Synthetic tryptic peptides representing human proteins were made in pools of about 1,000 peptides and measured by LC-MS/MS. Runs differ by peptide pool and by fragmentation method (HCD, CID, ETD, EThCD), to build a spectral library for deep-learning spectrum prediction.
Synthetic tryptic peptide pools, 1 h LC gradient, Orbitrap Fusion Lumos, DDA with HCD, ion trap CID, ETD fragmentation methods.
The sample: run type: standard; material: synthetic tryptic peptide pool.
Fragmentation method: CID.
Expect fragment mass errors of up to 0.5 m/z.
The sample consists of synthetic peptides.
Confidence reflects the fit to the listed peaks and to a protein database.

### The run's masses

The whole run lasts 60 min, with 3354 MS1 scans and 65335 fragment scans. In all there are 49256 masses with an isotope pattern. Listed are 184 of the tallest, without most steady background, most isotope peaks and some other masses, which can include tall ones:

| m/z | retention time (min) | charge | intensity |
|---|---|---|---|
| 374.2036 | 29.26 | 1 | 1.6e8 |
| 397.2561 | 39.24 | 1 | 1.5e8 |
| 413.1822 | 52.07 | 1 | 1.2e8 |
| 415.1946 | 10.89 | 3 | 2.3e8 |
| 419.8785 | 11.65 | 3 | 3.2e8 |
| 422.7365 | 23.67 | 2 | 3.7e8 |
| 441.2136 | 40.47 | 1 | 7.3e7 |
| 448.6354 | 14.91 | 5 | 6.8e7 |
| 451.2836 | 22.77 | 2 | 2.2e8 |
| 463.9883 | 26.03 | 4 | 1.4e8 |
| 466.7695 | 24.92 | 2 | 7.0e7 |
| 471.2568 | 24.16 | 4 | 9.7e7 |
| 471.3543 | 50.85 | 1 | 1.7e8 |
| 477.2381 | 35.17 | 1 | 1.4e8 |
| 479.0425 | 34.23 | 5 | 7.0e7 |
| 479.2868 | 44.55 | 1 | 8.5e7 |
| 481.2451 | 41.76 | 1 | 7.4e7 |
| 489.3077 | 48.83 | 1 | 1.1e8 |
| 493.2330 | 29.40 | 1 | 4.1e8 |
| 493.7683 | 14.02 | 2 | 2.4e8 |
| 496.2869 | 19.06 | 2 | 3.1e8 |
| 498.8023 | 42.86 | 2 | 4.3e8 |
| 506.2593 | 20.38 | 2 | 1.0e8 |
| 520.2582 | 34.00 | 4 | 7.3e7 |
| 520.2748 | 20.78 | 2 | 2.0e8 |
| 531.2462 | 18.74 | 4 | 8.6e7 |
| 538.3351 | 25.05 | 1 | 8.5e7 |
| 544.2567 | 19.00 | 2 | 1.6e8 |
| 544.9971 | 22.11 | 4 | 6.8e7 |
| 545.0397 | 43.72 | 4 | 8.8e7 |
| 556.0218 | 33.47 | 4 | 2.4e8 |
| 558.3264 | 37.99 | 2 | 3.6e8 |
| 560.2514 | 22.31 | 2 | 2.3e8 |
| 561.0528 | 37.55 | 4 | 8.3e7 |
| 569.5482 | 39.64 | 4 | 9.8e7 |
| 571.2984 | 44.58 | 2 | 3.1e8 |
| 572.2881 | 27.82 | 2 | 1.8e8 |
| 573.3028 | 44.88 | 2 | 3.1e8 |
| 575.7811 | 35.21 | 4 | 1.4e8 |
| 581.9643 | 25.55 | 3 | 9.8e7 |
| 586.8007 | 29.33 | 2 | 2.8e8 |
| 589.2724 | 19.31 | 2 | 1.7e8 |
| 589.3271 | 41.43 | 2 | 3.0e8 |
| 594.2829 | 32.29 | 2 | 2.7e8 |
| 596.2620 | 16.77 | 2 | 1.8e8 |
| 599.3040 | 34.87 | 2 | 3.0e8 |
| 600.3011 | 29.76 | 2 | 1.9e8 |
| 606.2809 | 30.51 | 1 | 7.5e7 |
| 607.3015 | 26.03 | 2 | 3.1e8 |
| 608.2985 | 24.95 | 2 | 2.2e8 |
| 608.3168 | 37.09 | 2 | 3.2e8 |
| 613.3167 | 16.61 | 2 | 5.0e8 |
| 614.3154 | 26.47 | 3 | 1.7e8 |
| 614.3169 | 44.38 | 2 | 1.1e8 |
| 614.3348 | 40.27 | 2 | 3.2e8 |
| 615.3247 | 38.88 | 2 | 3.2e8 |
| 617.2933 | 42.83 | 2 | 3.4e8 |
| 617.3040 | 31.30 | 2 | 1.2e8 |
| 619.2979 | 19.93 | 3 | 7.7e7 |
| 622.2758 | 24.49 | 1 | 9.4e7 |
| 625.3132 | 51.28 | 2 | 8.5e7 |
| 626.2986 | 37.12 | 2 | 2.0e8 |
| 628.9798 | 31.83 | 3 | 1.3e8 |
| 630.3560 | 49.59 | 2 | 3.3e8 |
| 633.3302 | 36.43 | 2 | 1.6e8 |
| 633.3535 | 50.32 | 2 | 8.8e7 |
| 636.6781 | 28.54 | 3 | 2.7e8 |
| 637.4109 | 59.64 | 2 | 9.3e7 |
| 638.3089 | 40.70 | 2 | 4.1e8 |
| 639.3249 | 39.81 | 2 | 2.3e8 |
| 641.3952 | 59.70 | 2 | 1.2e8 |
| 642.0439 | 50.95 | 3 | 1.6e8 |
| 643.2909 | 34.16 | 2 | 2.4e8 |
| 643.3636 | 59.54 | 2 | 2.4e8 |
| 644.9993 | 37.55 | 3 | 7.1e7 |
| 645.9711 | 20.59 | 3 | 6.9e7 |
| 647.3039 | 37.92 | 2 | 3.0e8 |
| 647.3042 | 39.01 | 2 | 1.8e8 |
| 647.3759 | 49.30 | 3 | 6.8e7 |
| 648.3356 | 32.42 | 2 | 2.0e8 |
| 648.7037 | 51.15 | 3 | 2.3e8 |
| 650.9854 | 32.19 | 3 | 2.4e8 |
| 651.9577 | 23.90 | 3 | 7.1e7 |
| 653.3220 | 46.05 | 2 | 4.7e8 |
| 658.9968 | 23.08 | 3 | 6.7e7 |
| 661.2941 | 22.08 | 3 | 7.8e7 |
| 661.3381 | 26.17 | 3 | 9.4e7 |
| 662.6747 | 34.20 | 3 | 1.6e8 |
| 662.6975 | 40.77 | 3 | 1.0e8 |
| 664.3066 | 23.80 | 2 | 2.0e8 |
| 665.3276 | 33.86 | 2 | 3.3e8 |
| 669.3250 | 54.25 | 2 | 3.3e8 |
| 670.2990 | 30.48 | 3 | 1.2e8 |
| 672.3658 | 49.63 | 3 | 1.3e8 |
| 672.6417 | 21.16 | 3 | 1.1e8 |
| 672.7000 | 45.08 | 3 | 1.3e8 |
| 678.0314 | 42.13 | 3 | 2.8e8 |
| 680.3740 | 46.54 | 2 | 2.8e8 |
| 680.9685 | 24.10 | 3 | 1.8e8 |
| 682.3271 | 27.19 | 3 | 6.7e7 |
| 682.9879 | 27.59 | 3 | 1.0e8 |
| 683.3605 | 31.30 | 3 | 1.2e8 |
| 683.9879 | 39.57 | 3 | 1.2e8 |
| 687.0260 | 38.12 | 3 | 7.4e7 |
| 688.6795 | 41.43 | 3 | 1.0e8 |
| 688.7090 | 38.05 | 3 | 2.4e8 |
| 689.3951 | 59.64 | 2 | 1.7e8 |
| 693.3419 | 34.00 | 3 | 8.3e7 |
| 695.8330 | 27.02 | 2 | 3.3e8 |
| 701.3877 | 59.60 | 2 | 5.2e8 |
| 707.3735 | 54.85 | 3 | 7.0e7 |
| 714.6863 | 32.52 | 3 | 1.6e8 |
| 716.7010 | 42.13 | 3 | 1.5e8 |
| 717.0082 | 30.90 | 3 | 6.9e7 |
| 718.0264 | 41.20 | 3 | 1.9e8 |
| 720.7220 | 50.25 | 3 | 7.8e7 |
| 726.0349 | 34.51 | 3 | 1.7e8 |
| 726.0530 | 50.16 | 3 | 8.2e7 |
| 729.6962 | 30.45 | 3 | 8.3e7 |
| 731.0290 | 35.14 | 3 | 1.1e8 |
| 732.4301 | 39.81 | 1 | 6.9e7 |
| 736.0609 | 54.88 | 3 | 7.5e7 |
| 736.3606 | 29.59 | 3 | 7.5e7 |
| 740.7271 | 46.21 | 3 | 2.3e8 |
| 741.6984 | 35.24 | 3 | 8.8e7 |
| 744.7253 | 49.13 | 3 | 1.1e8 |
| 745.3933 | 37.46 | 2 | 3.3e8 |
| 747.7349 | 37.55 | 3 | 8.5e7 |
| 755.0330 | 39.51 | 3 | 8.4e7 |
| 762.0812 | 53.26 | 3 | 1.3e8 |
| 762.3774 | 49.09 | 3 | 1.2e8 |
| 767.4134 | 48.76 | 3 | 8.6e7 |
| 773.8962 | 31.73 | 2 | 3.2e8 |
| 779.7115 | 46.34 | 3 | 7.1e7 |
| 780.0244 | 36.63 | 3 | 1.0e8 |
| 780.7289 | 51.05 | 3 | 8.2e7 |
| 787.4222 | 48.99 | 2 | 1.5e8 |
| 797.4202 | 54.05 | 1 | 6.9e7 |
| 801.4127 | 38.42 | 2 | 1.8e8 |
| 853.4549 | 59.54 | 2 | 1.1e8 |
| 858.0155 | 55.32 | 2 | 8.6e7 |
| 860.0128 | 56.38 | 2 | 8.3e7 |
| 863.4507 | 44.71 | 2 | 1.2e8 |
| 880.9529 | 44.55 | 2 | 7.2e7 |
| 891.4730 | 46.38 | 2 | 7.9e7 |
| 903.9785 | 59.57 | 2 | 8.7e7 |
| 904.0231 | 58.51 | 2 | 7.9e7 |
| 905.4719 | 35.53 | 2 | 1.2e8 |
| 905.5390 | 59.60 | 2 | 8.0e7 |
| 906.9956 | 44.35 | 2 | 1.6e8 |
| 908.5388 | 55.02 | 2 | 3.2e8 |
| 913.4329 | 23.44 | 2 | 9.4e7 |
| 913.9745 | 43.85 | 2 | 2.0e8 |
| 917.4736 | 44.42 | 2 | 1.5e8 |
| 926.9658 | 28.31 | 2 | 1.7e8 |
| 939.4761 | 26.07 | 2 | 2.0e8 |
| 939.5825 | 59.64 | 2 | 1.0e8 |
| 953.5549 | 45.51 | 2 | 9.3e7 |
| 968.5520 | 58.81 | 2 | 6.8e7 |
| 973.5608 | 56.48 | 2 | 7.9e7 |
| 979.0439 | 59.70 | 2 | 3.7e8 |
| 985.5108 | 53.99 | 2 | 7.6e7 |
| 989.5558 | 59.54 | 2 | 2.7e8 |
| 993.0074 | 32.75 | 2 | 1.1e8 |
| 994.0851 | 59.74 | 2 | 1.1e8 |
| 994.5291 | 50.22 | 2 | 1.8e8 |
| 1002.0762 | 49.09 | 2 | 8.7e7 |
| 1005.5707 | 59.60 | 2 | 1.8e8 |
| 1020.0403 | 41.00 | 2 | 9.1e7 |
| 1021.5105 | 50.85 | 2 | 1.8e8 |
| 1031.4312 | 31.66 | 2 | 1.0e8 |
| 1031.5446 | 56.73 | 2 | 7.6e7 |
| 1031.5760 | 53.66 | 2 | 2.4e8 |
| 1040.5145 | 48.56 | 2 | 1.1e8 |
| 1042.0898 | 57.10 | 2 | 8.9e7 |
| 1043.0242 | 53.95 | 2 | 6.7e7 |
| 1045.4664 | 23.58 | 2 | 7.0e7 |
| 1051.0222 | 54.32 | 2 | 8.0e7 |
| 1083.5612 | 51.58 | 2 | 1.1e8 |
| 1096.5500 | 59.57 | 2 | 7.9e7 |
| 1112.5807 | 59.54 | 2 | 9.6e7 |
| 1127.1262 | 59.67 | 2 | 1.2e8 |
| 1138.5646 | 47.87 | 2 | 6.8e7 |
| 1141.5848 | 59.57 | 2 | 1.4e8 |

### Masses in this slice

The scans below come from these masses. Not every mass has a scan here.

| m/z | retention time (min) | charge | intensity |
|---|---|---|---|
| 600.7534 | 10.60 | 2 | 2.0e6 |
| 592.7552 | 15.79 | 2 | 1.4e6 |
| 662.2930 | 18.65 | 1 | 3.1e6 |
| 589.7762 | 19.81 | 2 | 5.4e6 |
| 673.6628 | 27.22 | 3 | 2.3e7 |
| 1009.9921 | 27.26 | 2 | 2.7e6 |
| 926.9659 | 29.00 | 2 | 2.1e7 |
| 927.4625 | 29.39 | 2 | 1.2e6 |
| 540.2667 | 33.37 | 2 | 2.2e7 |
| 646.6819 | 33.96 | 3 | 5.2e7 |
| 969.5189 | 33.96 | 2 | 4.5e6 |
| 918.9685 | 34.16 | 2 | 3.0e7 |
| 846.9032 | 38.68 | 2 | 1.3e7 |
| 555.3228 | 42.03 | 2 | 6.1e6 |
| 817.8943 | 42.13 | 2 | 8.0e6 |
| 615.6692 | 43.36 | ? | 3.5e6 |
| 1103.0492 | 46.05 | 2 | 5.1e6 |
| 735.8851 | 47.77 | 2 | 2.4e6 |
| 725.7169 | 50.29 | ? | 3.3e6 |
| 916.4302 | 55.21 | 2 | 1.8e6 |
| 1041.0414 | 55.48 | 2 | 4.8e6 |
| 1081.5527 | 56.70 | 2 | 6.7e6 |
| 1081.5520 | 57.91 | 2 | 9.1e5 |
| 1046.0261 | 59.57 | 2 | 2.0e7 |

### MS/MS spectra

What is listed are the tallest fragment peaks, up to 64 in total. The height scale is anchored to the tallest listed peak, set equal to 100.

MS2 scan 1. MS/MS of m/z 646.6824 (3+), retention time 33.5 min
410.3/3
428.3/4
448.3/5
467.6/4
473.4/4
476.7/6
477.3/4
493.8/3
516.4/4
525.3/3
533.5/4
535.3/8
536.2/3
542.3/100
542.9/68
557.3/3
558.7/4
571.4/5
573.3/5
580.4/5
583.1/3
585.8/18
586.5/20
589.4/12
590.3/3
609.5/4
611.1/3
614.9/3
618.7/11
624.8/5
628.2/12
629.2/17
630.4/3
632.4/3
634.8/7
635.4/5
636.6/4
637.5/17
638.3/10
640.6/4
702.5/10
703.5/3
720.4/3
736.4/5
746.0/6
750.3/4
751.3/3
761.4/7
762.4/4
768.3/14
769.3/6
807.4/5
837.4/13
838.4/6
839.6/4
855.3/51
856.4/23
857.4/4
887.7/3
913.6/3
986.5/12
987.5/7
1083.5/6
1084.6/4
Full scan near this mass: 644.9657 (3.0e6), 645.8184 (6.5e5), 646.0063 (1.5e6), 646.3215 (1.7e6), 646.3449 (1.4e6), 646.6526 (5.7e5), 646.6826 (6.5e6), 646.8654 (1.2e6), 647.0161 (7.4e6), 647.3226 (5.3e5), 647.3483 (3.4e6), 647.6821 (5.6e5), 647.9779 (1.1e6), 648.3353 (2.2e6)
Top hit: SVNHGSSVSPPQIISSTIK (0.99)
Labelled peaks:
  448.3 y4
  476.7 b10++
  493.8 y9++
  525.3 b11++
  535.3 y5
  536.2 y5 M+1
  542.3 y10++
  585.8 y11++
  589.4 b12++
  635.4 y12++
  702.5 b14++
  750.3 b8-H2O
  761.4 y7
  762.4 y7 M+1
  768.3 b8
  769.3 b8 M+1
  837.4 b9-H2O
  838.4 b9-H2O M+1
  855.3 b9
  856.4 b9 M+1
  986.5 y9
  987.5 y9 M+1
  1083.5 y10
  1084.6 y10 M+1

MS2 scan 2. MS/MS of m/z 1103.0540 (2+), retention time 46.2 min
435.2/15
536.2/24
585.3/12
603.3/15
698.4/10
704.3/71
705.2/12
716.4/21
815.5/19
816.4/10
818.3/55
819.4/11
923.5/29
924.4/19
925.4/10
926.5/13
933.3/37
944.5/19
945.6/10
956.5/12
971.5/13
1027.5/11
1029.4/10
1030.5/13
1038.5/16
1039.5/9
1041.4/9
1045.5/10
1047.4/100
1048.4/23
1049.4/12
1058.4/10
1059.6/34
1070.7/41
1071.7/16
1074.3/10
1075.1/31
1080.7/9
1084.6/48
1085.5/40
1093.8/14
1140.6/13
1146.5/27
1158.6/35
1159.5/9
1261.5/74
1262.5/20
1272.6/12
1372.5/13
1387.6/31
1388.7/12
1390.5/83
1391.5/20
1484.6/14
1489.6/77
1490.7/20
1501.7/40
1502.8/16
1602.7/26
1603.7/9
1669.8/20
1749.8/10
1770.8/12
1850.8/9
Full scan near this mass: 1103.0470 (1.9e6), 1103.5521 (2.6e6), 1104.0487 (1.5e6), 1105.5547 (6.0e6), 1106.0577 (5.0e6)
Top hit: IQITFIVEDVNDNPATC(cam)QK (0.90)
Labelled peaks:
  435.2 y3
  536.2 y4
  585.3 b5-H2O
  603.3 b5
  698.4 b6-H2O
  704.3 y6
  705.2 y6 M+1
  716.4 b6
  815.5 b7
  816.4 b7 M+1
  818.3 y7
  819.4 y7 M+1
  926.5 b8-H2O
  933.3 y8
  944.5 b8
  945.6 b8 M+1
  1029.4 y9-H2O
  1041.4 b9-H2O
  1047.4 y9
  1048.4 y9 M+1
  1059.6 b9
  1093.8 precursor-H2O++
  1140.6 b10-H2O
  1146.5 y10
  1158.6 b10
  1159.5 b10 M+1
  1261.5 y11
  1262.5 y11 M+1
  1272.6 b11
  1372.5 y12-H2O
  1387.6 b12
  1388.7 b12 M+1
  1390.5 y12
  1391.5 y12 M+1
  1484.6 b13-NH3
  1489.6 y13
  1490.7 y13 M+1
  1501.7 b13
  1502.8 b13 M+1
  1602.7 y14
  1603.7 y14 M+1
  1669.8 b15
  1749.8 y15
  1770.8 b16
  1850.8 y16

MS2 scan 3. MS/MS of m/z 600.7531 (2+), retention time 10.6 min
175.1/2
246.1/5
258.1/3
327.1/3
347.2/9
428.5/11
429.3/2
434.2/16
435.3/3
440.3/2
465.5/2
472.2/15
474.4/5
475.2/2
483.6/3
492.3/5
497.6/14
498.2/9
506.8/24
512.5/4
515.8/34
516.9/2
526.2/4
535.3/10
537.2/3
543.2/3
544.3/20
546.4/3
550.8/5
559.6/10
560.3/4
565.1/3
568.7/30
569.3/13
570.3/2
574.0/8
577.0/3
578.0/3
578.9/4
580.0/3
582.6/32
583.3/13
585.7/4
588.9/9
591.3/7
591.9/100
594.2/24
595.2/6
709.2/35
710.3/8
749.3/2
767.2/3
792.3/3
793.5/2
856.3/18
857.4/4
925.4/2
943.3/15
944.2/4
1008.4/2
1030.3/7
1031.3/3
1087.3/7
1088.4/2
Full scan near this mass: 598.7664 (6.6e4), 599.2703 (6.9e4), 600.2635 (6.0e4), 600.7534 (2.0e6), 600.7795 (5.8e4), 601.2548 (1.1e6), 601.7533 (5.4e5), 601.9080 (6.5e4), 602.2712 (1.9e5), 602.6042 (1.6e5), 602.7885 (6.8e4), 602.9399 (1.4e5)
Top hit: LGSSM(ox)DC(cam)STAR (0.99)
Labelled peaks:
  175.1 y1
  246.1 y2
  258.1 b3
  327.1 b4-H2O
  347.2 y3
  428.5 y7++
  434.2 y4
  435.3 y4 M+1
  472.2 y8++
  492.3 b5
  506.8 y9-H2O++
  515.8 y9++
  535.3 y10-H2O++
  544.3 y10++
  591.9 precursor-H2O++
  594.2 y5
  595.2 y5 M+1
  709.2 y6
  710.3 y6 M+1
  749.3 b7-H2O
  767.2 b7
  856.3 y7
  857.4 y7 M+1
  943.3 y8
  944.2 y8 M+1
  1008.4 b10-H2O
  1030.3 y9
  1031.3 y9 M+1
  1087.3 y10
  1088.4 y10 M+1

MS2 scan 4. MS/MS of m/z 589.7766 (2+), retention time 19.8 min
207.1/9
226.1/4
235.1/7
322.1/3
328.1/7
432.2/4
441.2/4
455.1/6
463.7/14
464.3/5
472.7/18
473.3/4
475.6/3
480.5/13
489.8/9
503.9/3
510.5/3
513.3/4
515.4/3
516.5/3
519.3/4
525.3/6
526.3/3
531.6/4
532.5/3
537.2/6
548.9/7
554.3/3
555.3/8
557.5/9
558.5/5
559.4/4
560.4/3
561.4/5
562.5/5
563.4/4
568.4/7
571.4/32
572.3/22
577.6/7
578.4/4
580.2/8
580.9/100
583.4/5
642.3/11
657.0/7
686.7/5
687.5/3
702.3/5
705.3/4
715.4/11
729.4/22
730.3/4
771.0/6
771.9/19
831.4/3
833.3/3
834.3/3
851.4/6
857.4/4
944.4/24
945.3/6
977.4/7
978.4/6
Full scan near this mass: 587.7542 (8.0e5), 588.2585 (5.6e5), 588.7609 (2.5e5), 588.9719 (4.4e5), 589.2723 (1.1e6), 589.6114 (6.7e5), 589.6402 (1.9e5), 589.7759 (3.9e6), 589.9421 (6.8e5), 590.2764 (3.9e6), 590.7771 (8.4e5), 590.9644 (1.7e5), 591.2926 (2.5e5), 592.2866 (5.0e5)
Top hit: SFSQSSNLATH (0.99)
Labelled peaks:
  207.1 a2
  235.1 b2
  322.1 b3
  328.1 y3
  432.2 b4-H2O
  441.2 y4
  463.7 y9-H2O++
  472.7 y9++
  519.3 b5-H2O
  555.3 y5
  580.9 precursor-H2O++
  642.3 y6
  729.4 y7
  730.3 y7 M+1
  833.3 b8-H2O
  834.3 b8-NH3
  851.4 b8
  857.4 y8
  944.4 y9
  945.3 y9 M+1

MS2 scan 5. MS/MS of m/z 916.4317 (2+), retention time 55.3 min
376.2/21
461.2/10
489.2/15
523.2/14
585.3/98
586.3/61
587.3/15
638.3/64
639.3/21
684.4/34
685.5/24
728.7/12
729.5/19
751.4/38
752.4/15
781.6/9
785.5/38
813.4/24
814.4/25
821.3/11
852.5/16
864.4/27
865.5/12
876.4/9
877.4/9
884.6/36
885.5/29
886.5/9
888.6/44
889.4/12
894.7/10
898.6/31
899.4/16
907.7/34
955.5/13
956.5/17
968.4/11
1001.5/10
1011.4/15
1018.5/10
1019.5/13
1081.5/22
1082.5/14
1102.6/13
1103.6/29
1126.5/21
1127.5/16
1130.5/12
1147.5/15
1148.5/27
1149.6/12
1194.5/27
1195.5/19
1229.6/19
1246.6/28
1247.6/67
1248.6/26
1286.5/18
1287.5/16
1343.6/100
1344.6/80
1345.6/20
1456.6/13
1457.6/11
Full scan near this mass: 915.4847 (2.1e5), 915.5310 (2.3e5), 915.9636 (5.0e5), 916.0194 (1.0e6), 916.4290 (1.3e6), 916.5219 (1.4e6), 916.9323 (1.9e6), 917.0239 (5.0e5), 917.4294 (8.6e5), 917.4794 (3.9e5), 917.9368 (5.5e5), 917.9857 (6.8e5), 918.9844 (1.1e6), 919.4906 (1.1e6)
Top hit: FDLIGC(cam)DFLIDDNFK (0.99)
Labelled peaks:
  376.2 b3
  461.2 a4
  489.2 b4
  523.2 y4
  638.3 y5
  639.3 y5 M+1
  751.4 y6
  752.4 y6 M+1
  785.5 y13++
  821.3 b7
  864.4 y7
  865.5 y7 M+1
  907.7 precursor-H2O++
  968.4 b8
  1011.4 y8
  1081.5 b9
  1082.5 b9 M+1
  1126.5 y9
  1127.5 y9 M+1
  1194.5 b10
  1195.5 b10 M+1
  1286.5 y10
  1287.5 y10 M+1
  1343.6 y11
  1344.6 y11 M+1
  1456.6 y12
  1457.6 y12 M+1

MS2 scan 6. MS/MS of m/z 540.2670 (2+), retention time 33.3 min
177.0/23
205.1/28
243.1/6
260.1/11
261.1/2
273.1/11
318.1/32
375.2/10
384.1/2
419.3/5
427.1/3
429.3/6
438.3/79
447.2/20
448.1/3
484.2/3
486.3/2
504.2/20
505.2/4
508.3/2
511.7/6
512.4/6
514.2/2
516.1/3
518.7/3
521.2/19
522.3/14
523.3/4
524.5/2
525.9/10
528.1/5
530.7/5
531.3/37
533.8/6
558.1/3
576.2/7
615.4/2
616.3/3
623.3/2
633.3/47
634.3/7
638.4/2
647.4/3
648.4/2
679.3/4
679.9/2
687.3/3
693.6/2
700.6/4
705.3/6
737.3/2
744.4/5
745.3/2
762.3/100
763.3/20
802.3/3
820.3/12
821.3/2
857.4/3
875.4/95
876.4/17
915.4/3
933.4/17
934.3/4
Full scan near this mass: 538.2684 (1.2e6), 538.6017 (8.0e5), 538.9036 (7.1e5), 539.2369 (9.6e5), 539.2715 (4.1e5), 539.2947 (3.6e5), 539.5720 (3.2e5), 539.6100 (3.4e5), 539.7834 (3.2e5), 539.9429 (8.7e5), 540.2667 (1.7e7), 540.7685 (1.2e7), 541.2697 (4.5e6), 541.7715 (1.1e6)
Top hit: GFLEEEDLK (0.99)
Labelled peaks:
  177.0 a2
  205.1 b2
  260.1 y2
  318.1 b3
  375.2 y3
  438.3 y7++
  447.2 b4
  448.1 b4 M+1
  504.2 y4
  505.2 y4 M+1
  511.7 y8++
  531.3 precursor-H2O++
  558.1 b5-H2O
  576.2 b5
  615.4 y5-H2O
  616.3 y5-NH3
  633.3 y5
  634.3 y5 M+1
  687.3 b6-H2O
  705.3 b6
  744.4 y6-H2O
  762.3 y6
  763.3 y6 M+1
  802.3 b7-H2O
  820.3 b7
  821.3 b7 M+1
  857.4 y7-H2O
  875.4 y7
  876.4 y7 M+1
  915.4 b8-H2O
  933.4 b8
  934.3 b8 M+1

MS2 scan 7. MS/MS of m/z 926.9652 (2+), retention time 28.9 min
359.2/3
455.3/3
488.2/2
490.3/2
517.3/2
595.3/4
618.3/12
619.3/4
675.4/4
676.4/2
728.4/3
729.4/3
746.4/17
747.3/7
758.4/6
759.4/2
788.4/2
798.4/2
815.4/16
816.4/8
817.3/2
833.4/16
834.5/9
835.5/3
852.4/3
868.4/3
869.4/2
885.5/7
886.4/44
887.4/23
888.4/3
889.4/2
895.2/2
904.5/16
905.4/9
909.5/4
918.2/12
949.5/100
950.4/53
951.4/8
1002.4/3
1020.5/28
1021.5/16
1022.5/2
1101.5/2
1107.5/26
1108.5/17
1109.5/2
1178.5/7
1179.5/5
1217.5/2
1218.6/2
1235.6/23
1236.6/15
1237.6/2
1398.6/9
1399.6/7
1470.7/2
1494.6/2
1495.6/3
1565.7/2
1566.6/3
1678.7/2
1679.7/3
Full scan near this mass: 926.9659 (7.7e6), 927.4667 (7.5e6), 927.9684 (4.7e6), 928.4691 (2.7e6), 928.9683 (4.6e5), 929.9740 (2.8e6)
Top hit: ALQAAYGASAPSM(ox)TSAALR (0.99)
Labelled peaks:
  359.2 y3
  455.3 b5
  517.3 y5
  618.3 b6 or y6
  675.4 b7
  676.4 b7 M+1
  728.4 b8-H2O
  746.4 b8
  815.4 b9-H2O
  833.4 b9
  834.5 b9 M+1
  852.4 y8
  886.4 b10-H2O
  904.5 b10
  905.4 b10 M+1
  918.2 precursor-H2O++
  949.5 y9
  950.4 y9 M+1
  1002.4 y10-H2O
  1020.5 y10
  1021.5 y10 M+1
  1107.5 y11
  1108.5 y11 M+1
  1178.5 y12
  1179.5 y12 M+1
  1235.6 y13 or b13
  1398.6 y14
  1399.6 y14 M+1
  1494.6 b16
  1565.7 b17
  1678.7 b18

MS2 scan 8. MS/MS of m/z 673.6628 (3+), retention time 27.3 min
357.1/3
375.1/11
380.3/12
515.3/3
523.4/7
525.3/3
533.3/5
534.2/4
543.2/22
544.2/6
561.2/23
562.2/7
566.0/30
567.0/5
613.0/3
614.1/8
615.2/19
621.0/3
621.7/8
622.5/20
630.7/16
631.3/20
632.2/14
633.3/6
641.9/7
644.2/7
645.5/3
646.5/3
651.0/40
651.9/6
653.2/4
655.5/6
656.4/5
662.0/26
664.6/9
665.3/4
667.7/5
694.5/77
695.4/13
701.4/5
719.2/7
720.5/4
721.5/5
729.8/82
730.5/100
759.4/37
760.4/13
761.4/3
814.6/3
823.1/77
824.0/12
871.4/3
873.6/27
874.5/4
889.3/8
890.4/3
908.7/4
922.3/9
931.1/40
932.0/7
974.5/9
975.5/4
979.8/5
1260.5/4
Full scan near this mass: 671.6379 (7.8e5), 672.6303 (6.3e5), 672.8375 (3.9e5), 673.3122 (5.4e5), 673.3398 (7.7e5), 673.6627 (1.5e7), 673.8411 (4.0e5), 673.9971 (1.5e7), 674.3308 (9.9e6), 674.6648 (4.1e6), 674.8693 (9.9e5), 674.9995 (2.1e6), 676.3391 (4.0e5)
Top hit: ASDTWASGIRSQPQGC(cam)LGK (0.99)
Labelled peaks:
  357.1 b4-H2O
  375.1 b4
  380.3 y7++
  523.4 b10++
  533.3 a5
  543.2 b5-H2O
  544.2 b5-H2O M+1
  561.2 b5
  562.2 b5 M+1
  566.0 y10++
  615.2 b6-NH3 or y17-H2O+++
  622.5 y11++
  630.7 b12++
  651.0 y12++
  694.5 y13++
  701.4 b7-H2O
  719.2 b7
  729.8 y14++
  759.4 y7
  760.4 y7 M+1
  823.1 y15++
  873.6 y16++
  889.3 b9
  890.4 b9 M+1
  931.1 y17++
  974.5 y9 or y18++
  1260.5 b12

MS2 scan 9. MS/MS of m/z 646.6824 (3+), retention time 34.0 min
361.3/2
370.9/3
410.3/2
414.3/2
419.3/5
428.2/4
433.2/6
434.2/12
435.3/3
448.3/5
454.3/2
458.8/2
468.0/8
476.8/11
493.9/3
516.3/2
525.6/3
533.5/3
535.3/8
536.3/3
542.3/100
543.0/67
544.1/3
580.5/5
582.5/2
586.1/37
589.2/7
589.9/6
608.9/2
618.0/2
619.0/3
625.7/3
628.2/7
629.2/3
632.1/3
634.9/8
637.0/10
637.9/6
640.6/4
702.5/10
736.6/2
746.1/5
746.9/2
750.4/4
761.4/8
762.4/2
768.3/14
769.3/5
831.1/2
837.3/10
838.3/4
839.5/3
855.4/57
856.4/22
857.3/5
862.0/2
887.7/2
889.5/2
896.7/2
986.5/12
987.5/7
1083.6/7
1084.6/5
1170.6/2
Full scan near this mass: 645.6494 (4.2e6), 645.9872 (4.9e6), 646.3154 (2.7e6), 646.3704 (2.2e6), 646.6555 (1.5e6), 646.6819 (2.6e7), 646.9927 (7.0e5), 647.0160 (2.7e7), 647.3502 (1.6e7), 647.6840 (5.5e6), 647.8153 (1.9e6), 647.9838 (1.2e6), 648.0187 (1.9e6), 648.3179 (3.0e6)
Same precursor as scan 1. Shared peaks include that scan's y4, y5, y7, y9, y9++, y10, y10++ and y11++.
Top hit: SVNHGSSVSPPQIISSTIK (0.99)
Labelled peaks:
  361.3 y3
  428.2 b9++
  448.3 y4
  476.8 b10++
  493.9 y9++
  535.3 y5
  536.3 y5 M+1
  542.3 y10++
  586.1 y11++
  589.2 b12++
  637.0 b13-H2O++
  702.5 b14++
  761.4 y7
  762.4 y7 M+1
  768.3 b8
  769.3 b8 M+1
  837.3 b9-H2O
  855.4 b9
  856.4 b9 M+1
  889.5 y8
  986.5 y9
  987.5 y9 M+1
  1083.6 y10
  1084.6 y10 M+1
  1170.6 y11

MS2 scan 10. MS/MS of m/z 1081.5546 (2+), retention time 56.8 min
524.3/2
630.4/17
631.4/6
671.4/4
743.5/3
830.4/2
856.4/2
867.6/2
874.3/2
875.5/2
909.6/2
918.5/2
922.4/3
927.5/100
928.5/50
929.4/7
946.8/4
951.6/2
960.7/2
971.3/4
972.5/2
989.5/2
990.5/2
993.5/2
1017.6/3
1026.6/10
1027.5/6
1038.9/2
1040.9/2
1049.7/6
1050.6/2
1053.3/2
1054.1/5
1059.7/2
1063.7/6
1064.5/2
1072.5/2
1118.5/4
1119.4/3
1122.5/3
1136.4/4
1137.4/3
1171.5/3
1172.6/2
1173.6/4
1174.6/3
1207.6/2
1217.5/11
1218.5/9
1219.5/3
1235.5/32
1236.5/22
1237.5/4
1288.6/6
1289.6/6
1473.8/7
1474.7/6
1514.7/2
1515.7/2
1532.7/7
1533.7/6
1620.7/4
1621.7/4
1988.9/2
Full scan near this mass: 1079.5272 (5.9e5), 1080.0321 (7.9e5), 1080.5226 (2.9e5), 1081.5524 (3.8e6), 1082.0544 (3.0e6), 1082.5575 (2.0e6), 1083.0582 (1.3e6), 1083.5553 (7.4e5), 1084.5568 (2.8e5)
Top hit: ELADIM(ox)GQDFVPSIGWLVR (0.99)
Labelled peaks:
  524.3 b5-H2O
  630.4 y5
  631.4 y5 M+1
  671.4 b6-H2O
  743.5 y6
  830.4 y7
  856.4 b8-H2O
  867.6 y15++
  874.3 b8
  927.5 y8
  928.5 y8 M+1
  960.7 y17++
  971.3 b9-H2O
  989.5 b9
  990.5 b9 M+1
  1026.6 y9
  1027.5 y9 M+1
  1118.5 b10-H2O
  1136.4 b10
  1137.4 b10 M+1
  1173.6 y10
  1174.6 y10 M+1
  1217.5 b11-H2O
  1235.5 b11
  1236.5 b11 M+1
  1288.6 y11
  1289.6 y11 M+1
  1473.8 y13
  1474.7 y13 M+1
  1514.7 b14-H2O
  1532.7 b14
  1533.7 b14 M+1
  1620.7 y14
  1621.7 y14 M+1

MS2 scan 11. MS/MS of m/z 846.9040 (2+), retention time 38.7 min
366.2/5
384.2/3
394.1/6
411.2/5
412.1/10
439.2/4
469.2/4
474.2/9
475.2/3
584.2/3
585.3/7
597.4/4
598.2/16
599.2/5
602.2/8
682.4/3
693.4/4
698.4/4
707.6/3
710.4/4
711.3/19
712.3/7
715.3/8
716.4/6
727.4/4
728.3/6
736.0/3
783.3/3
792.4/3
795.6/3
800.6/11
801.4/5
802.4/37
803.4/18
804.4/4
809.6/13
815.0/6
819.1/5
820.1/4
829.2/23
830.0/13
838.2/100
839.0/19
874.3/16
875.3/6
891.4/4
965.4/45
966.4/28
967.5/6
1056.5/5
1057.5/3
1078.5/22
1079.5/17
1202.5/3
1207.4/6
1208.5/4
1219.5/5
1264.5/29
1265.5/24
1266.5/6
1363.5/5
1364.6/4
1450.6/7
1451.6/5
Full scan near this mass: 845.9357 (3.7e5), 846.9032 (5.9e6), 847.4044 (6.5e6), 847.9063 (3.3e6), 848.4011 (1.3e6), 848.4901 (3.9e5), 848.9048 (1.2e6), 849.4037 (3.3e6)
Top hit: QNSVGEIYSLQGHGFG (0.99)
Labelled peaks:
  411.2 b4-H2O
  412.1 b4-NH3
  469.2 b5-NH3
  474.2 y5
  475.2 y5 M+1
  584.2 y6-H2O
  585.3 y6-NH3
  598.2 b6-NH3
  599.2 b6-NH3 M+1
  602.2 y6
  682.4 y13++
  710.4 b7-H2O
  711.3 b7-NH3
  712.3 b7-NH3 M+1
  715.3 y7
  728.3 b7
  802.4 y8
  803.4 y8 M+1
  809.6 b15++
  838.2 precursor-H2O++
  874.3 b8-NH3
  875.3 b8-NH3 M+1
  891.4 b8
  965.4 y9
  966.4 y9 M+1
  1078.5 y10
  1079.5 y10 M+1
  1202.5 b11-NH3
  1219.5 b11
  1264.5 y12
  1265.5 y12 M+1
  1450.6 y14
  1451.6 y14 M+1

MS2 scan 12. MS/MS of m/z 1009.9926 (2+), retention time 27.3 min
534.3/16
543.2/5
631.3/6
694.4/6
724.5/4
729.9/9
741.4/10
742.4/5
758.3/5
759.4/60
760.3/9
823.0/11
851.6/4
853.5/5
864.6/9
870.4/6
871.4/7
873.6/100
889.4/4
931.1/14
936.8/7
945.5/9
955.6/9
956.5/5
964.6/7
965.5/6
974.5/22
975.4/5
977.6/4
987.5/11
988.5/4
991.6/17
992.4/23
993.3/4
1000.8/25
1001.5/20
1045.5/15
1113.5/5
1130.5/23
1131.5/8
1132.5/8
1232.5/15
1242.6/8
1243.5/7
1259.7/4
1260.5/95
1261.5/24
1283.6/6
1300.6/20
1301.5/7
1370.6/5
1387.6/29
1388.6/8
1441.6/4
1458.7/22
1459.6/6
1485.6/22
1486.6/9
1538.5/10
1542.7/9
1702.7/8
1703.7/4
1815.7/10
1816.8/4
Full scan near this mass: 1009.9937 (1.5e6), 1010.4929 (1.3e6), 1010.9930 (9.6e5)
The same neutral mass as scan 8, at another charge and at about the same time. The peaks in common include that scan's b9, b12, y7, y13++, y14++, y15++, y16++ and y17++.
Top hit: ASDTWASGIRSQPQGC(cam)LGK (0.99)
Labelled peaks:
  534.3 y5
  543.2 b5-H2O
  694.4 y13++
  729.9 y14++
  741.4 y7-H2O
  758.3 b8-H2O
  759.4 y7
  760.3 y7 M+1
  823.0 y15++
  864.6 y16-H2O++
  870.4 y8-NH3
  871.4 b9-H2O
  873.6 y16++
  889.4 b9
  931.1 y17++
  974.5 y9
  975.4 y9 M+1
  1000.8 precursor-H2O++
  1045.5 b10
  1113.5 y10-NH3
  1130.5 y10
  1131.5 y10 M+1
  1132.5 b11
  1232.5 a12
  1242.6 b12-H2O
  1260.5 b12
  1261.5 b12 M+1
  1283.6 y12-NH3
  1300.6 y12
  1301.5 y12 M+1
  1370.6 y13-NH3
  1387.6 y13
  1388.6 y13 M+1
  1441.6 y14-NH3
  1458.7 y14
  1459.6 y14 M+1
  1485.6 b14
  1486.6 b14 M+1
  1542.7 b15
  1702.7 b16
  1703.7 b16 M+1
  1815.7 b17
  1816.8 b17 M+1

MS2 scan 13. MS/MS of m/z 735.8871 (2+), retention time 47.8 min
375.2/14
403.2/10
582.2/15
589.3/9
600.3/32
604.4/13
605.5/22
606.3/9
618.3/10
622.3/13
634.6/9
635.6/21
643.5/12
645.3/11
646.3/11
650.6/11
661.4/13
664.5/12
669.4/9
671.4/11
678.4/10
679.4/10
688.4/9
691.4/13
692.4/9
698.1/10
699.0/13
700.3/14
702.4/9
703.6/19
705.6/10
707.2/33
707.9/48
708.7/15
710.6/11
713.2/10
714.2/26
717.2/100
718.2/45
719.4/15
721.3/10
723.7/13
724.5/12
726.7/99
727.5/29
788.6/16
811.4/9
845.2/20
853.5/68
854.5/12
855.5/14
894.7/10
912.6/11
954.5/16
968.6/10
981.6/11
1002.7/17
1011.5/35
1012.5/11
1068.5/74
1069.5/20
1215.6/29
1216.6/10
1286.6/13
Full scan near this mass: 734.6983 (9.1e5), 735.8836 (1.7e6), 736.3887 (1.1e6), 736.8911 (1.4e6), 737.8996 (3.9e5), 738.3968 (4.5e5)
Top hit: PSAFGGTPTFTLFK (0.90)
Labelled peaks:
  375.2 a4
  403.2 b4
  600.3 b7-H2O
  618.3 b7
  726.7 precursor-H2O++
  853.5 y7
  854.5 y7 M+1
  954.5 y8
  1011.5 y9
  1012.5 y9 M+1
  1068.5 y10
  1069.5 y10 M+1
  1215.6 y11
  1216.6 y11 M+1
  1286.6 y12

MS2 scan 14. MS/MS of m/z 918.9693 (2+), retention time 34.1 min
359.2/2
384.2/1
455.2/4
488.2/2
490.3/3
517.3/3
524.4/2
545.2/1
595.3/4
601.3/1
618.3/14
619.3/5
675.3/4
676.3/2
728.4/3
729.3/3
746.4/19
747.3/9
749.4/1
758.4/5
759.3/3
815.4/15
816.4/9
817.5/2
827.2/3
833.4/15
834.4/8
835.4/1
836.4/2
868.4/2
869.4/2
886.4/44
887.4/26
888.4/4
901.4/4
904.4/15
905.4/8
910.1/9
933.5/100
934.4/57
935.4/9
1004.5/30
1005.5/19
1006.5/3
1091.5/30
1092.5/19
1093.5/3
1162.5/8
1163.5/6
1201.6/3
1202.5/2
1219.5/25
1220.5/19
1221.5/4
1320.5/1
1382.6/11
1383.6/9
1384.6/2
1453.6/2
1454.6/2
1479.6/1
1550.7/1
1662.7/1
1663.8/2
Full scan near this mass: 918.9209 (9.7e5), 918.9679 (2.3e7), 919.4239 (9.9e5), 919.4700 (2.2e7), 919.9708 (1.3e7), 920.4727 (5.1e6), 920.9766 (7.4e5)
Relative to scan 7, this peptide measures about 15.99 Da lighter. Shared peaks include that scan's b5, b7, b8, b9, b10, y3 and y5. Moved by the same mass: scan 7's y8 to 836.4, y9 to 933.5, y10 to 1004.5, y11 to 1091.5, y12 to 1162.5.
Top hit: ALQAAYGASAPSMTSAALR (0.99)
Labelled peaks:
  359.2 y3
  384.2 b4
  455.2 b5
  517.3 y5
  618.3 y6 or b6
  675.3 b7
  676.3 b7 M+1
  728.4 b8-H2O
  746.4 b8
  747.3 b8 M+1
  749.4 y7
  815.4 b9-H2O
  833.4 b9
  834.4 b9 M+1
  836.4 y8
  886.4 b10-H2O
  904.4 b10
  905.4 b10 M+1
  910.1 precursor-H2O++
  933.5 y9
  934.4 y9 M+1
  1004.5 y10
  1005.5 y10 M+1
  1091.5 y11
  1092.5 y11 M+1
  1162.5 y12
  1163.5 y12 M+1
  1219.5 y13 or b13
  1320.5 b14
  1382.6 y14
  1383.6 y14 M+1
  1453.6 y15
  1454.6 y15 M+1

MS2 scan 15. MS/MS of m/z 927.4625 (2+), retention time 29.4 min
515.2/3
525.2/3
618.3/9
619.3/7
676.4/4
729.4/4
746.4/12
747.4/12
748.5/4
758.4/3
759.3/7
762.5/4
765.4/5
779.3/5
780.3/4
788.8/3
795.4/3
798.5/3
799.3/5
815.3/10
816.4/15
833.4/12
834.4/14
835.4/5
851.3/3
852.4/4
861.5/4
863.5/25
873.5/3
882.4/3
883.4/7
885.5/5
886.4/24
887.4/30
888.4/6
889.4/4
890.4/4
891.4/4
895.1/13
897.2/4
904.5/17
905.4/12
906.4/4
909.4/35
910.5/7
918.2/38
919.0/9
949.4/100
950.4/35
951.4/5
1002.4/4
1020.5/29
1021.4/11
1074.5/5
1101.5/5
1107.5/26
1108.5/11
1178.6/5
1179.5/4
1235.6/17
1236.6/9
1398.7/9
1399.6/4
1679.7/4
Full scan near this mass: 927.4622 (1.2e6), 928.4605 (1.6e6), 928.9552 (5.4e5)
Compared with scan 7, the neutral mass is about 0.99 Da heavier. Shared peaks include that scan's y8, y9, y10, y11, y12 and y14.
Top hit: ALQ(deam)AAYGASAPSM(ox)TSAALR (0.80)
Labelled peaks:
  618.3 y6
  619.3 b6
  676.4 b7
  729.4 b8-H2O
  747.4 b8
  748.5 b8 M+1
  765.4 y7
  816.4 b9-H2O
  834.4 b9 or y8-H2O
  852.4 y8
  887.4 b10-H2O
  918.2 precursor-H2O++
  949.4 y9
  950.4 y9 M+1
  1002.4 b11
  1020.5 y10
  1021.4 y10 M+1
  1107.5 y11
  1108.5 y11 M+1
  1178.6 y12
  1179.5 y12 M+1
  1235.6 y13
  1398.7 y14
  1399.6 y14 M+1
  1679.7 b18

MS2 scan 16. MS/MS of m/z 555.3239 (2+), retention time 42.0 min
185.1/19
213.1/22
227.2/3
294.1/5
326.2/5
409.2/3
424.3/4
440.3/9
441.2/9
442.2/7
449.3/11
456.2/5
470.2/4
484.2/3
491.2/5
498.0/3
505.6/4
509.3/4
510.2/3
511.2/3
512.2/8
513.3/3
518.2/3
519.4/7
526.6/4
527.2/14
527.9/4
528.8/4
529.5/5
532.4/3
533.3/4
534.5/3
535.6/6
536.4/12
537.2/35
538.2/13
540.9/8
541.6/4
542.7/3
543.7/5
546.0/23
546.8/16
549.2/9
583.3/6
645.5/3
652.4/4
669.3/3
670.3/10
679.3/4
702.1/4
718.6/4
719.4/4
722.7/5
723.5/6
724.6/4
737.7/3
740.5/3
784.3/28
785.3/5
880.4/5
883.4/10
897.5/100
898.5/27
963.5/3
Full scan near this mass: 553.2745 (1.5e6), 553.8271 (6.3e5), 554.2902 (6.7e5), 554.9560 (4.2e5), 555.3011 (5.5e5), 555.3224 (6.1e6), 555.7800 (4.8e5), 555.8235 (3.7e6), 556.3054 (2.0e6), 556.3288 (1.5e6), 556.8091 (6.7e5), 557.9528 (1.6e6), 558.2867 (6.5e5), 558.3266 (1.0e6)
Top hit: VILNSAAFFK (0.99)
Labelled peaks:
  185.1 a2
  213.1 b2
  294.1 y2
  326.2 b3
  440.3 b4
  441.2 y3
  449.3 y8++
  509.3 b5-H2O
  512.2 y4
  513.3 y4 M+1
  527.2 b5
  546.0 precursor-H2O++
  583.3 y5
  669.3 b7
  670.3 y6
  784.3 y7
  785.3 y7 M+1
  880.4 y8-NH3
  897.5 y8
  898.5 y8 M+1
  963.5 b9

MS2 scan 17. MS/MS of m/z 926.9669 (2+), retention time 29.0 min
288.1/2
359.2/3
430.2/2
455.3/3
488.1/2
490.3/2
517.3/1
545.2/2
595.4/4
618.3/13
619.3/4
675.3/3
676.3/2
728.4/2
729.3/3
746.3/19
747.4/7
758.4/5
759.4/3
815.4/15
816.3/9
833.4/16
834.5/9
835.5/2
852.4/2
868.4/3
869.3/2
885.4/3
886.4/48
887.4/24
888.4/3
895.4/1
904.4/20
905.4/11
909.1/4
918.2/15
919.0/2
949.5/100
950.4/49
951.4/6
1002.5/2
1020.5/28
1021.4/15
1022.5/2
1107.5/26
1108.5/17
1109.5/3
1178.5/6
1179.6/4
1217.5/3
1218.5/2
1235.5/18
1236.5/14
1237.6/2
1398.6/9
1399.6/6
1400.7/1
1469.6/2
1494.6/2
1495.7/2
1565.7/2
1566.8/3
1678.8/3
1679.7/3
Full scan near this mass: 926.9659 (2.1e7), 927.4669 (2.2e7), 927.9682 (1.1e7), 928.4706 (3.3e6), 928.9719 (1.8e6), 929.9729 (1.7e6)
The same precursor as scan 7 and at about the same time. Recurring here: scan 7's y3, y5, y8, y9, y10, y11, y12 and y14.
Top hit: ALQAAYGASAPSM(ox)TSAALR (0.99)
Labelled peaks:
  288.1 y2
  359.2 y3
  430.2 y4
  455.3 b5
  517.3 y5
  618.3 b6 or y6
  675.3 b7
  676.3 b7 M+1
  728.4 b8-H2O
  729.3 b8-NH3
  746.3 b8
  815.4 b9-H2O
  833.4 b9
  834.5 b9 M+1
  852.4 y8
  886.4 b10-H2O
  904.4 b10
  905.4 b10 M+1
  918.2 precursor-H2O++
  949.5 y9
  950.4 y9 M+1
  1002.5 y10-H2O
  1020.5 y10
  1021.4 y10 M+1
  1107.5 y11
  1108.5 y11 M+1
  1178.5 y12
  1179.6 y12 M+1
  1235.5 b13 or y13
  1398.6 y14
  1399.6 y14 M+1
  1469.6 y15
  1494.6 b16
  1565.7 b17
  1566.8 b17 M+1
  1678.8 b18
  1679.7 b18 M+1

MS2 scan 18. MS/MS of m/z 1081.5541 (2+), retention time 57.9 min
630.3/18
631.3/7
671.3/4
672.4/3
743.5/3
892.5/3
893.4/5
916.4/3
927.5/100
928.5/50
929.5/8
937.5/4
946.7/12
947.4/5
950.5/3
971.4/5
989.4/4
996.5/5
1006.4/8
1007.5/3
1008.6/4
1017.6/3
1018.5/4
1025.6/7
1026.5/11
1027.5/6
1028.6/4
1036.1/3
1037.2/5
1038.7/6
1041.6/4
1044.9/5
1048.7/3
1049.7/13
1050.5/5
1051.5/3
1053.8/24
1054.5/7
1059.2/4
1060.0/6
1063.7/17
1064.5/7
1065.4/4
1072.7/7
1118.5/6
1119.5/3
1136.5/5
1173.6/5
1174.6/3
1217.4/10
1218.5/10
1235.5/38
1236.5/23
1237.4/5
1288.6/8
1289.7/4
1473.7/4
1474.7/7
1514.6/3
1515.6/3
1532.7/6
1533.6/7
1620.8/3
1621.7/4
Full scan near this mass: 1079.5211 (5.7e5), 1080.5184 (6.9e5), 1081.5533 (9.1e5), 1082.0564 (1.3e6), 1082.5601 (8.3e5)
The same precursor as scan 10. The peaks in common include that scan's y5, y6, y8, y9, y10, y11, y13 and y14.
Top hit: ELADIM(ox)GQDFVPSIGWLVR (0.90)
Labelled peaks:
  630.3 y5
  631.3 y5 M+1
  671.3 b6-H2O
  743.5 y6
  927.5 y8
  928.5 y8 M+1
  971.4 b9-H2O
  989.4 b9
  1026.5 y9
  1027.5 y9 M+1
  1136.5 b10
  1173.6 y10
  1174.6 y10 M+1
  1217.4 b11-H2O
  1218.5 b11-NH3
  1235.5 b11
  1236.5 b11 M+1
  1288.6 y11
  1289.7 y11 M+1
  1473.7 y13
  1514.6 b14-H2O
  1515.6 b14-NH3
  1532.7 b14
  1533.6 b14 M+1
  1620.8 y14
  1621.7 y14 M+1

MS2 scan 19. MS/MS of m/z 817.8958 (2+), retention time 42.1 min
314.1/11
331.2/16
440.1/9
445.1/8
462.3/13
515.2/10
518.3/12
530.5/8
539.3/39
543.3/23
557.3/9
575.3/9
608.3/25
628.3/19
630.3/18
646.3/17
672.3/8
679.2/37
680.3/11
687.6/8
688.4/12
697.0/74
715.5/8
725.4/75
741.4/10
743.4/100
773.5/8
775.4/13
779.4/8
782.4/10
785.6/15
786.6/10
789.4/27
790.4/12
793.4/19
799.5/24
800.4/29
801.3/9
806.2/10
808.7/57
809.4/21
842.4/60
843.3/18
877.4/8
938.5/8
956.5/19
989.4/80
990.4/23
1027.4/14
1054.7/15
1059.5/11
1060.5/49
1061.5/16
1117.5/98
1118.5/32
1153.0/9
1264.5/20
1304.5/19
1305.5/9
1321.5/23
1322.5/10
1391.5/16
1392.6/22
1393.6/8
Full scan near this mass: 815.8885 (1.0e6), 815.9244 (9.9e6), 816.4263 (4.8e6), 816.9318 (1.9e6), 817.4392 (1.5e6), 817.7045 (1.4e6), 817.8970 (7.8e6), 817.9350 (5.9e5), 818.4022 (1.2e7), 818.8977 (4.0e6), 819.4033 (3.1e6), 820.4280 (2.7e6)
Top hit: LEAGFGAFYANYSPK (0.99)
Labelled peaks:
  314.1 b3
  331.2 y3
  518.3 b5
  530.5 y9++
  557.3 b6-H2O
  575.3 b6
  608.3 y5
  628.3 b7-H2O
  646.3 b7
  679.2 y6
  680.3 y6 M+1
  697.0 y13++
  775.4 b8-H2O
  793.4 b8
  808.7 precursor-H2O++
  842.4 y7
  843.3 y7 M+1
  938.5 b9-H2O
  956.5 b9
  989.4 y8
  990.4 y8 M+1
  1027.4 b10
  1060.5 y9
  1061.5 y9 M+1
  1117.5 y10
  1118.5 y10 M+1
  1264.5 y11
  1304.5 b12
  1305.5 b12 M+1
  1321.5 y12
  1322.5 y12 M+1
  1391.5 b13
  1392.6 y13
  1393.6 y13 M+1

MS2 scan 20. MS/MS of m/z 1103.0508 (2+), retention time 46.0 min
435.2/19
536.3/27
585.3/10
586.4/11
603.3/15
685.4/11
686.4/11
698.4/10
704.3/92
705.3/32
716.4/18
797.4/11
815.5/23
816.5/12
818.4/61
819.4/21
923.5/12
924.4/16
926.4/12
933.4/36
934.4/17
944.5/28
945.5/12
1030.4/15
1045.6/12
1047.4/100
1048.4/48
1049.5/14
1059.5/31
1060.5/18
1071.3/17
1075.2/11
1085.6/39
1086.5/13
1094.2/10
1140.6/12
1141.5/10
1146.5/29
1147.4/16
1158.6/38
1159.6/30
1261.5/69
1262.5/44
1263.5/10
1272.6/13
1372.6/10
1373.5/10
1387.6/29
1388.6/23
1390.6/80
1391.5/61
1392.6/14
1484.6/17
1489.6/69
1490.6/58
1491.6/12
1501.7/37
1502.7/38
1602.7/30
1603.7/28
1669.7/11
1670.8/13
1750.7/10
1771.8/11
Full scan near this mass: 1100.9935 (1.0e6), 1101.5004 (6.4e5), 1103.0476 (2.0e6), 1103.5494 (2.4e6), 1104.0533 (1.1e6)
Same precursor as scan 2 and at about the same time. Recurring here: scan 2's y7, y8, y9, y10, y11, y12, y13 and y14.
Top hit: IQITFIVEDVNDNPATC(cam)QK (0.99)
Labelled peaks:
  435.2 y3
  536.3 y4
  585.3 b5-H2O
  586.4 b5-NH3
  603.3 b5
  698.4 b6-H2O
  704.3 y6
  705.3 y6 M+1
  716.4 b6
  797.4 b7-H2O
  815.5 b7
  816.5 b7 M+1
  818.4 y7
  819.4 y7 M+1
  933.4 y8
  934.4 y8 M+1
  944.5 b8
  945.5 b8 M+1
  1030.4 y9-NH3
  1047.4 y9
  1048.4 y9 M+1
  1059.5 b9
  1060.5 b9 M+1
  1094.2 precursor-H2O++
  1140.6 b10-H2O
  1146.5 y10
  1147.4 y10 M+1
  1158.6 b10
  1159.6 b10 M+1
  1261.5 y11
  1262.5 y11 M+1
  1272.6 b11
  1372.6 y12-H2O
  1387.6 b12
  1388.6 b12 M+1
  1390.6 y12
  1391.5 y12 M+1
  1484.6 b13-NH3
  1489.6 y13
  1490.6 y13 M+1
  1501.7 b13
  1502.7 b13 M+1
  1602.7 y14
  1603.7 y14 M+1
  1669.7 b15
  1670.8 b15 M+1

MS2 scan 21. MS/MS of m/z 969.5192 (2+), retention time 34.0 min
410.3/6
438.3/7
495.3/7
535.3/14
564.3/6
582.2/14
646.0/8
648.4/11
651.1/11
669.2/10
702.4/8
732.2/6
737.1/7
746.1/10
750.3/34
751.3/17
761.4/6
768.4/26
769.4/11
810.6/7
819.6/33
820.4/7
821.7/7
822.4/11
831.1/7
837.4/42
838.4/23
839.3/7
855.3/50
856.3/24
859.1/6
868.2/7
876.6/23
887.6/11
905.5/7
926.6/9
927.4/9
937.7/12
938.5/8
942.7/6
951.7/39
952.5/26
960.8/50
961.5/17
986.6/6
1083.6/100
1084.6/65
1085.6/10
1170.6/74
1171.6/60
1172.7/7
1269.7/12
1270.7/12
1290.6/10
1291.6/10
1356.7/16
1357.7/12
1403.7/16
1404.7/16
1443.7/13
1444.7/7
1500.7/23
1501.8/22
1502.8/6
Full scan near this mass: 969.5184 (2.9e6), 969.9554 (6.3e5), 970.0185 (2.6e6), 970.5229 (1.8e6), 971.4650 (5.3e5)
The same neutral mass as scan 1, in a different charge state and at about the same time. The peaks in common include scan 1's b8, b9, b14++, y5, y7, y9 and y10.
Top hit: SVNHGSSVSPPQIISSTIK (0.99)
Labelled peaks:
  410.3 a4
  438.3 b4
  495.3 b5
  535.3 y5
  564.3 b6-H2O
  582.2 b6
  648.4 y6
  651.1 b7-H2O
  669.2 b7
  702.4 b14++
  746.1 b15++
  750.3 b8-H2O
  761.4 y7
  768.4 b8
  769.4 b8 M+1
  819.6 y16++
  837.4 b9-H2O
  855.3 b9
  856.3 b9 M+1
  876.6 y17++
  960.8 precursor-H2O++
  986.6 y9
  1083.6 y10
  1084.6 y10 M+1
  1170.6 y11
  1171.6 y11 M+1
  1269.7 y12
  1270.7 y12 M+1
  1290.6 b13
  1291.6 b13 M+1
  1356.7 y13
  1357.7 y13 M+1
  1403.7 b14
  1404.7 b14 M+1
  1443.7 y14
  1444.7 y14 M+1
  1500.7 y15
  1501.8 y15 M+1

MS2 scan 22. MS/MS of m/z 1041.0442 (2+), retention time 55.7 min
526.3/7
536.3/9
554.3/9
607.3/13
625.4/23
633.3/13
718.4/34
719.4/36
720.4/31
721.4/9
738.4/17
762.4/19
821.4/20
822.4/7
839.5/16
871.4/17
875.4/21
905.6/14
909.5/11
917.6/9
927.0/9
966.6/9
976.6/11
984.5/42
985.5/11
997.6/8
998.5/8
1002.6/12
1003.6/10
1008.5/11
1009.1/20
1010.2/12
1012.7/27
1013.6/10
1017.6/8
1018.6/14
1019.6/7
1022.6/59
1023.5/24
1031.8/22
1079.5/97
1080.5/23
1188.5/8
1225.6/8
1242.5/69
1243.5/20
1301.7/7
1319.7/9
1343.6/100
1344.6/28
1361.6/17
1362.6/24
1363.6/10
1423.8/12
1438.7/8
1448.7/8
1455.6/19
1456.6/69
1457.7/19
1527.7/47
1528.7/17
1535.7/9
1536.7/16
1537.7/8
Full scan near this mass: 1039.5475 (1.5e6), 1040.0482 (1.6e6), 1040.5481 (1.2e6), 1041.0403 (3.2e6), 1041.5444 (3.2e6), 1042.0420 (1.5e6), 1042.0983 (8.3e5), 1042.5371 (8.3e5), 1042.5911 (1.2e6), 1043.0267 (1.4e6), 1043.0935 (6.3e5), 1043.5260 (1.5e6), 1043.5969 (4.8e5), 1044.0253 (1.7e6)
Relative to scan 6, this peptide measures about 1001.55 Da heavier. The peaks in common include that scan's y5, y6 and y7. Shifted by that mass: scan 6's b3 to 1319.7 (b12 here), b4 to 1448.7 (b13 here).
Top hit: PLETLALTYGFLEEEDLK (0.99)
Labelled peaks:
  526.3 a5
  536.3 b5-H2O
  554.3 b5
  607.3 b6-H2O
  625.4 b6
  633.3 y5
  738.4 b7
  762.4 y6
  821.4 b8-H2O
  822.4 b8-H2O M+1
  839.5 b8
  871.4 y15++
  875.4 y7
  984.5 b9-H2O
  985.5 b9-H2O M+1
  1002.6 b9
  1022.6 y8
  1023.5 y8 M+1
  1079.5 y9
  1080.5 y9 M+1
  1188.5 b11-H2O
  1225.6 y10-NH3
  1242.5 y10
  1243.5 y10 M+1
  1301.7 b12-H2O
  1319.7 b12
  1343.6 y11
  1344.6 y11 M+1
  1438.7 y12-H2O
  1448.7 b13
  1456.6 y12
  1457.7 y12 M+1
  1527.7 y13
  1528.7 y13 M+1

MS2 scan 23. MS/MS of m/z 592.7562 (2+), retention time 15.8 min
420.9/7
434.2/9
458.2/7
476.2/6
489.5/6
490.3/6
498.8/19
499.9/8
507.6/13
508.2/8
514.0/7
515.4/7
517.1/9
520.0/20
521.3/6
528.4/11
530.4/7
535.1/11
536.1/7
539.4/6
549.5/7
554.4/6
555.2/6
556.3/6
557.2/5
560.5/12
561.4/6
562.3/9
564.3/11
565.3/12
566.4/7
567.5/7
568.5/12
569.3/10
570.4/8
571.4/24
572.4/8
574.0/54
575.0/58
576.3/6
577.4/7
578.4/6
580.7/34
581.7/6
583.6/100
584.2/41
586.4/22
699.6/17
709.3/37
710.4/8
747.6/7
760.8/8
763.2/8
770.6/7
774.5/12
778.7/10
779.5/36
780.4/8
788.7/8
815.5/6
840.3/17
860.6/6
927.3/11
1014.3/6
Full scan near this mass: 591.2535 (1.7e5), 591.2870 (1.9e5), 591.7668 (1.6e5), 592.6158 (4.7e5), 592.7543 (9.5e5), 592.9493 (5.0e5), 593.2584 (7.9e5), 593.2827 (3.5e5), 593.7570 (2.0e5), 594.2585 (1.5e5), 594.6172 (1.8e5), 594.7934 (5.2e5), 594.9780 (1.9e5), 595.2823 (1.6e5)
Relative to scan 3, the neutral mass is about 15.99 Da lighter. Recurring here: scan 3's y4 and y6. Moved by the same mass: scan 3's b5 to 476.2, y7 to 840.3, y8 to 927.3, y9 to 1014.3.
Top hit: LGSSMDC(cam)STAR (0.99)
Labelled peaks:
  434.2 y4
  458.2 b5-H2O
  476.2 b5
  583.6 precursor-H2O++
  709.3 y6
  710.4 y6 M+1
  840.3 y7
  927.3 y8
  1014.3 y9

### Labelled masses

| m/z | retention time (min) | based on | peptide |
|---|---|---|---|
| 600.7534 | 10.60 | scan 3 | LGSSM(ox)DC(cam)STAR |
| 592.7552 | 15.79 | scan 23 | LGSSMDC(cam)STAR |
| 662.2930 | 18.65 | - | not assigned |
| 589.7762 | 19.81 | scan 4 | SFSQSSNLATH |
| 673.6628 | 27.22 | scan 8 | ASDTWASGIRSQPQGC(cam)LGK |
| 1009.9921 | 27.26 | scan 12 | ASDTWASGIRSQPQGC(cam)LGK |
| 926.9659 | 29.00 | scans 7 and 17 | ALQAAYGASAPSM(ox)TSAALR |
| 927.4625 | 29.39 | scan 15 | ALQ(deam)AAYGASAPSM(ox)TSAALR (uncertain) |
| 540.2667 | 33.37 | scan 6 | GFLEEEDLK |
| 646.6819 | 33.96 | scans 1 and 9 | SVNHGSSVSPPQIISSTIK |
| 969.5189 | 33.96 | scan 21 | SVNHGSSVSPPQIISSTIK |
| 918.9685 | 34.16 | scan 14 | ALQAAYGASAPSMTSAALR |
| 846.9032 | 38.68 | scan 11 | QNSVGEIYSLQGHGFG |
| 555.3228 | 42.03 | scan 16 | VILNSAAFFK |
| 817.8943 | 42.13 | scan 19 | LEAGFGAFYANYSPK |
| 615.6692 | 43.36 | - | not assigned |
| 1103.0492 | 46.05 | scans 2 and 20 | IQITFIVEDVNDNPATC(cam)QK |
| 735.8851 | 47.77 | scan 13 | PSAFGGTPTFTLFK |
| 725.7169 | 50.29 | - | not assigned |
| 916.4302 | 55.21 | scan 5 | FDLIGC(cam)DFLIDDNFK |
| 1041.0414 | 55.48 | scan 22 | PLETLALTYGFLEEEDLK |
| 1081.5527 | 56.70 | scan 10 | ELADIM(ox)GQDFVPSIGWLVR |
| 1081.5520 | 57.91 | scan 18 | ELADIM(ox)GQDFVPSIGWLVR |
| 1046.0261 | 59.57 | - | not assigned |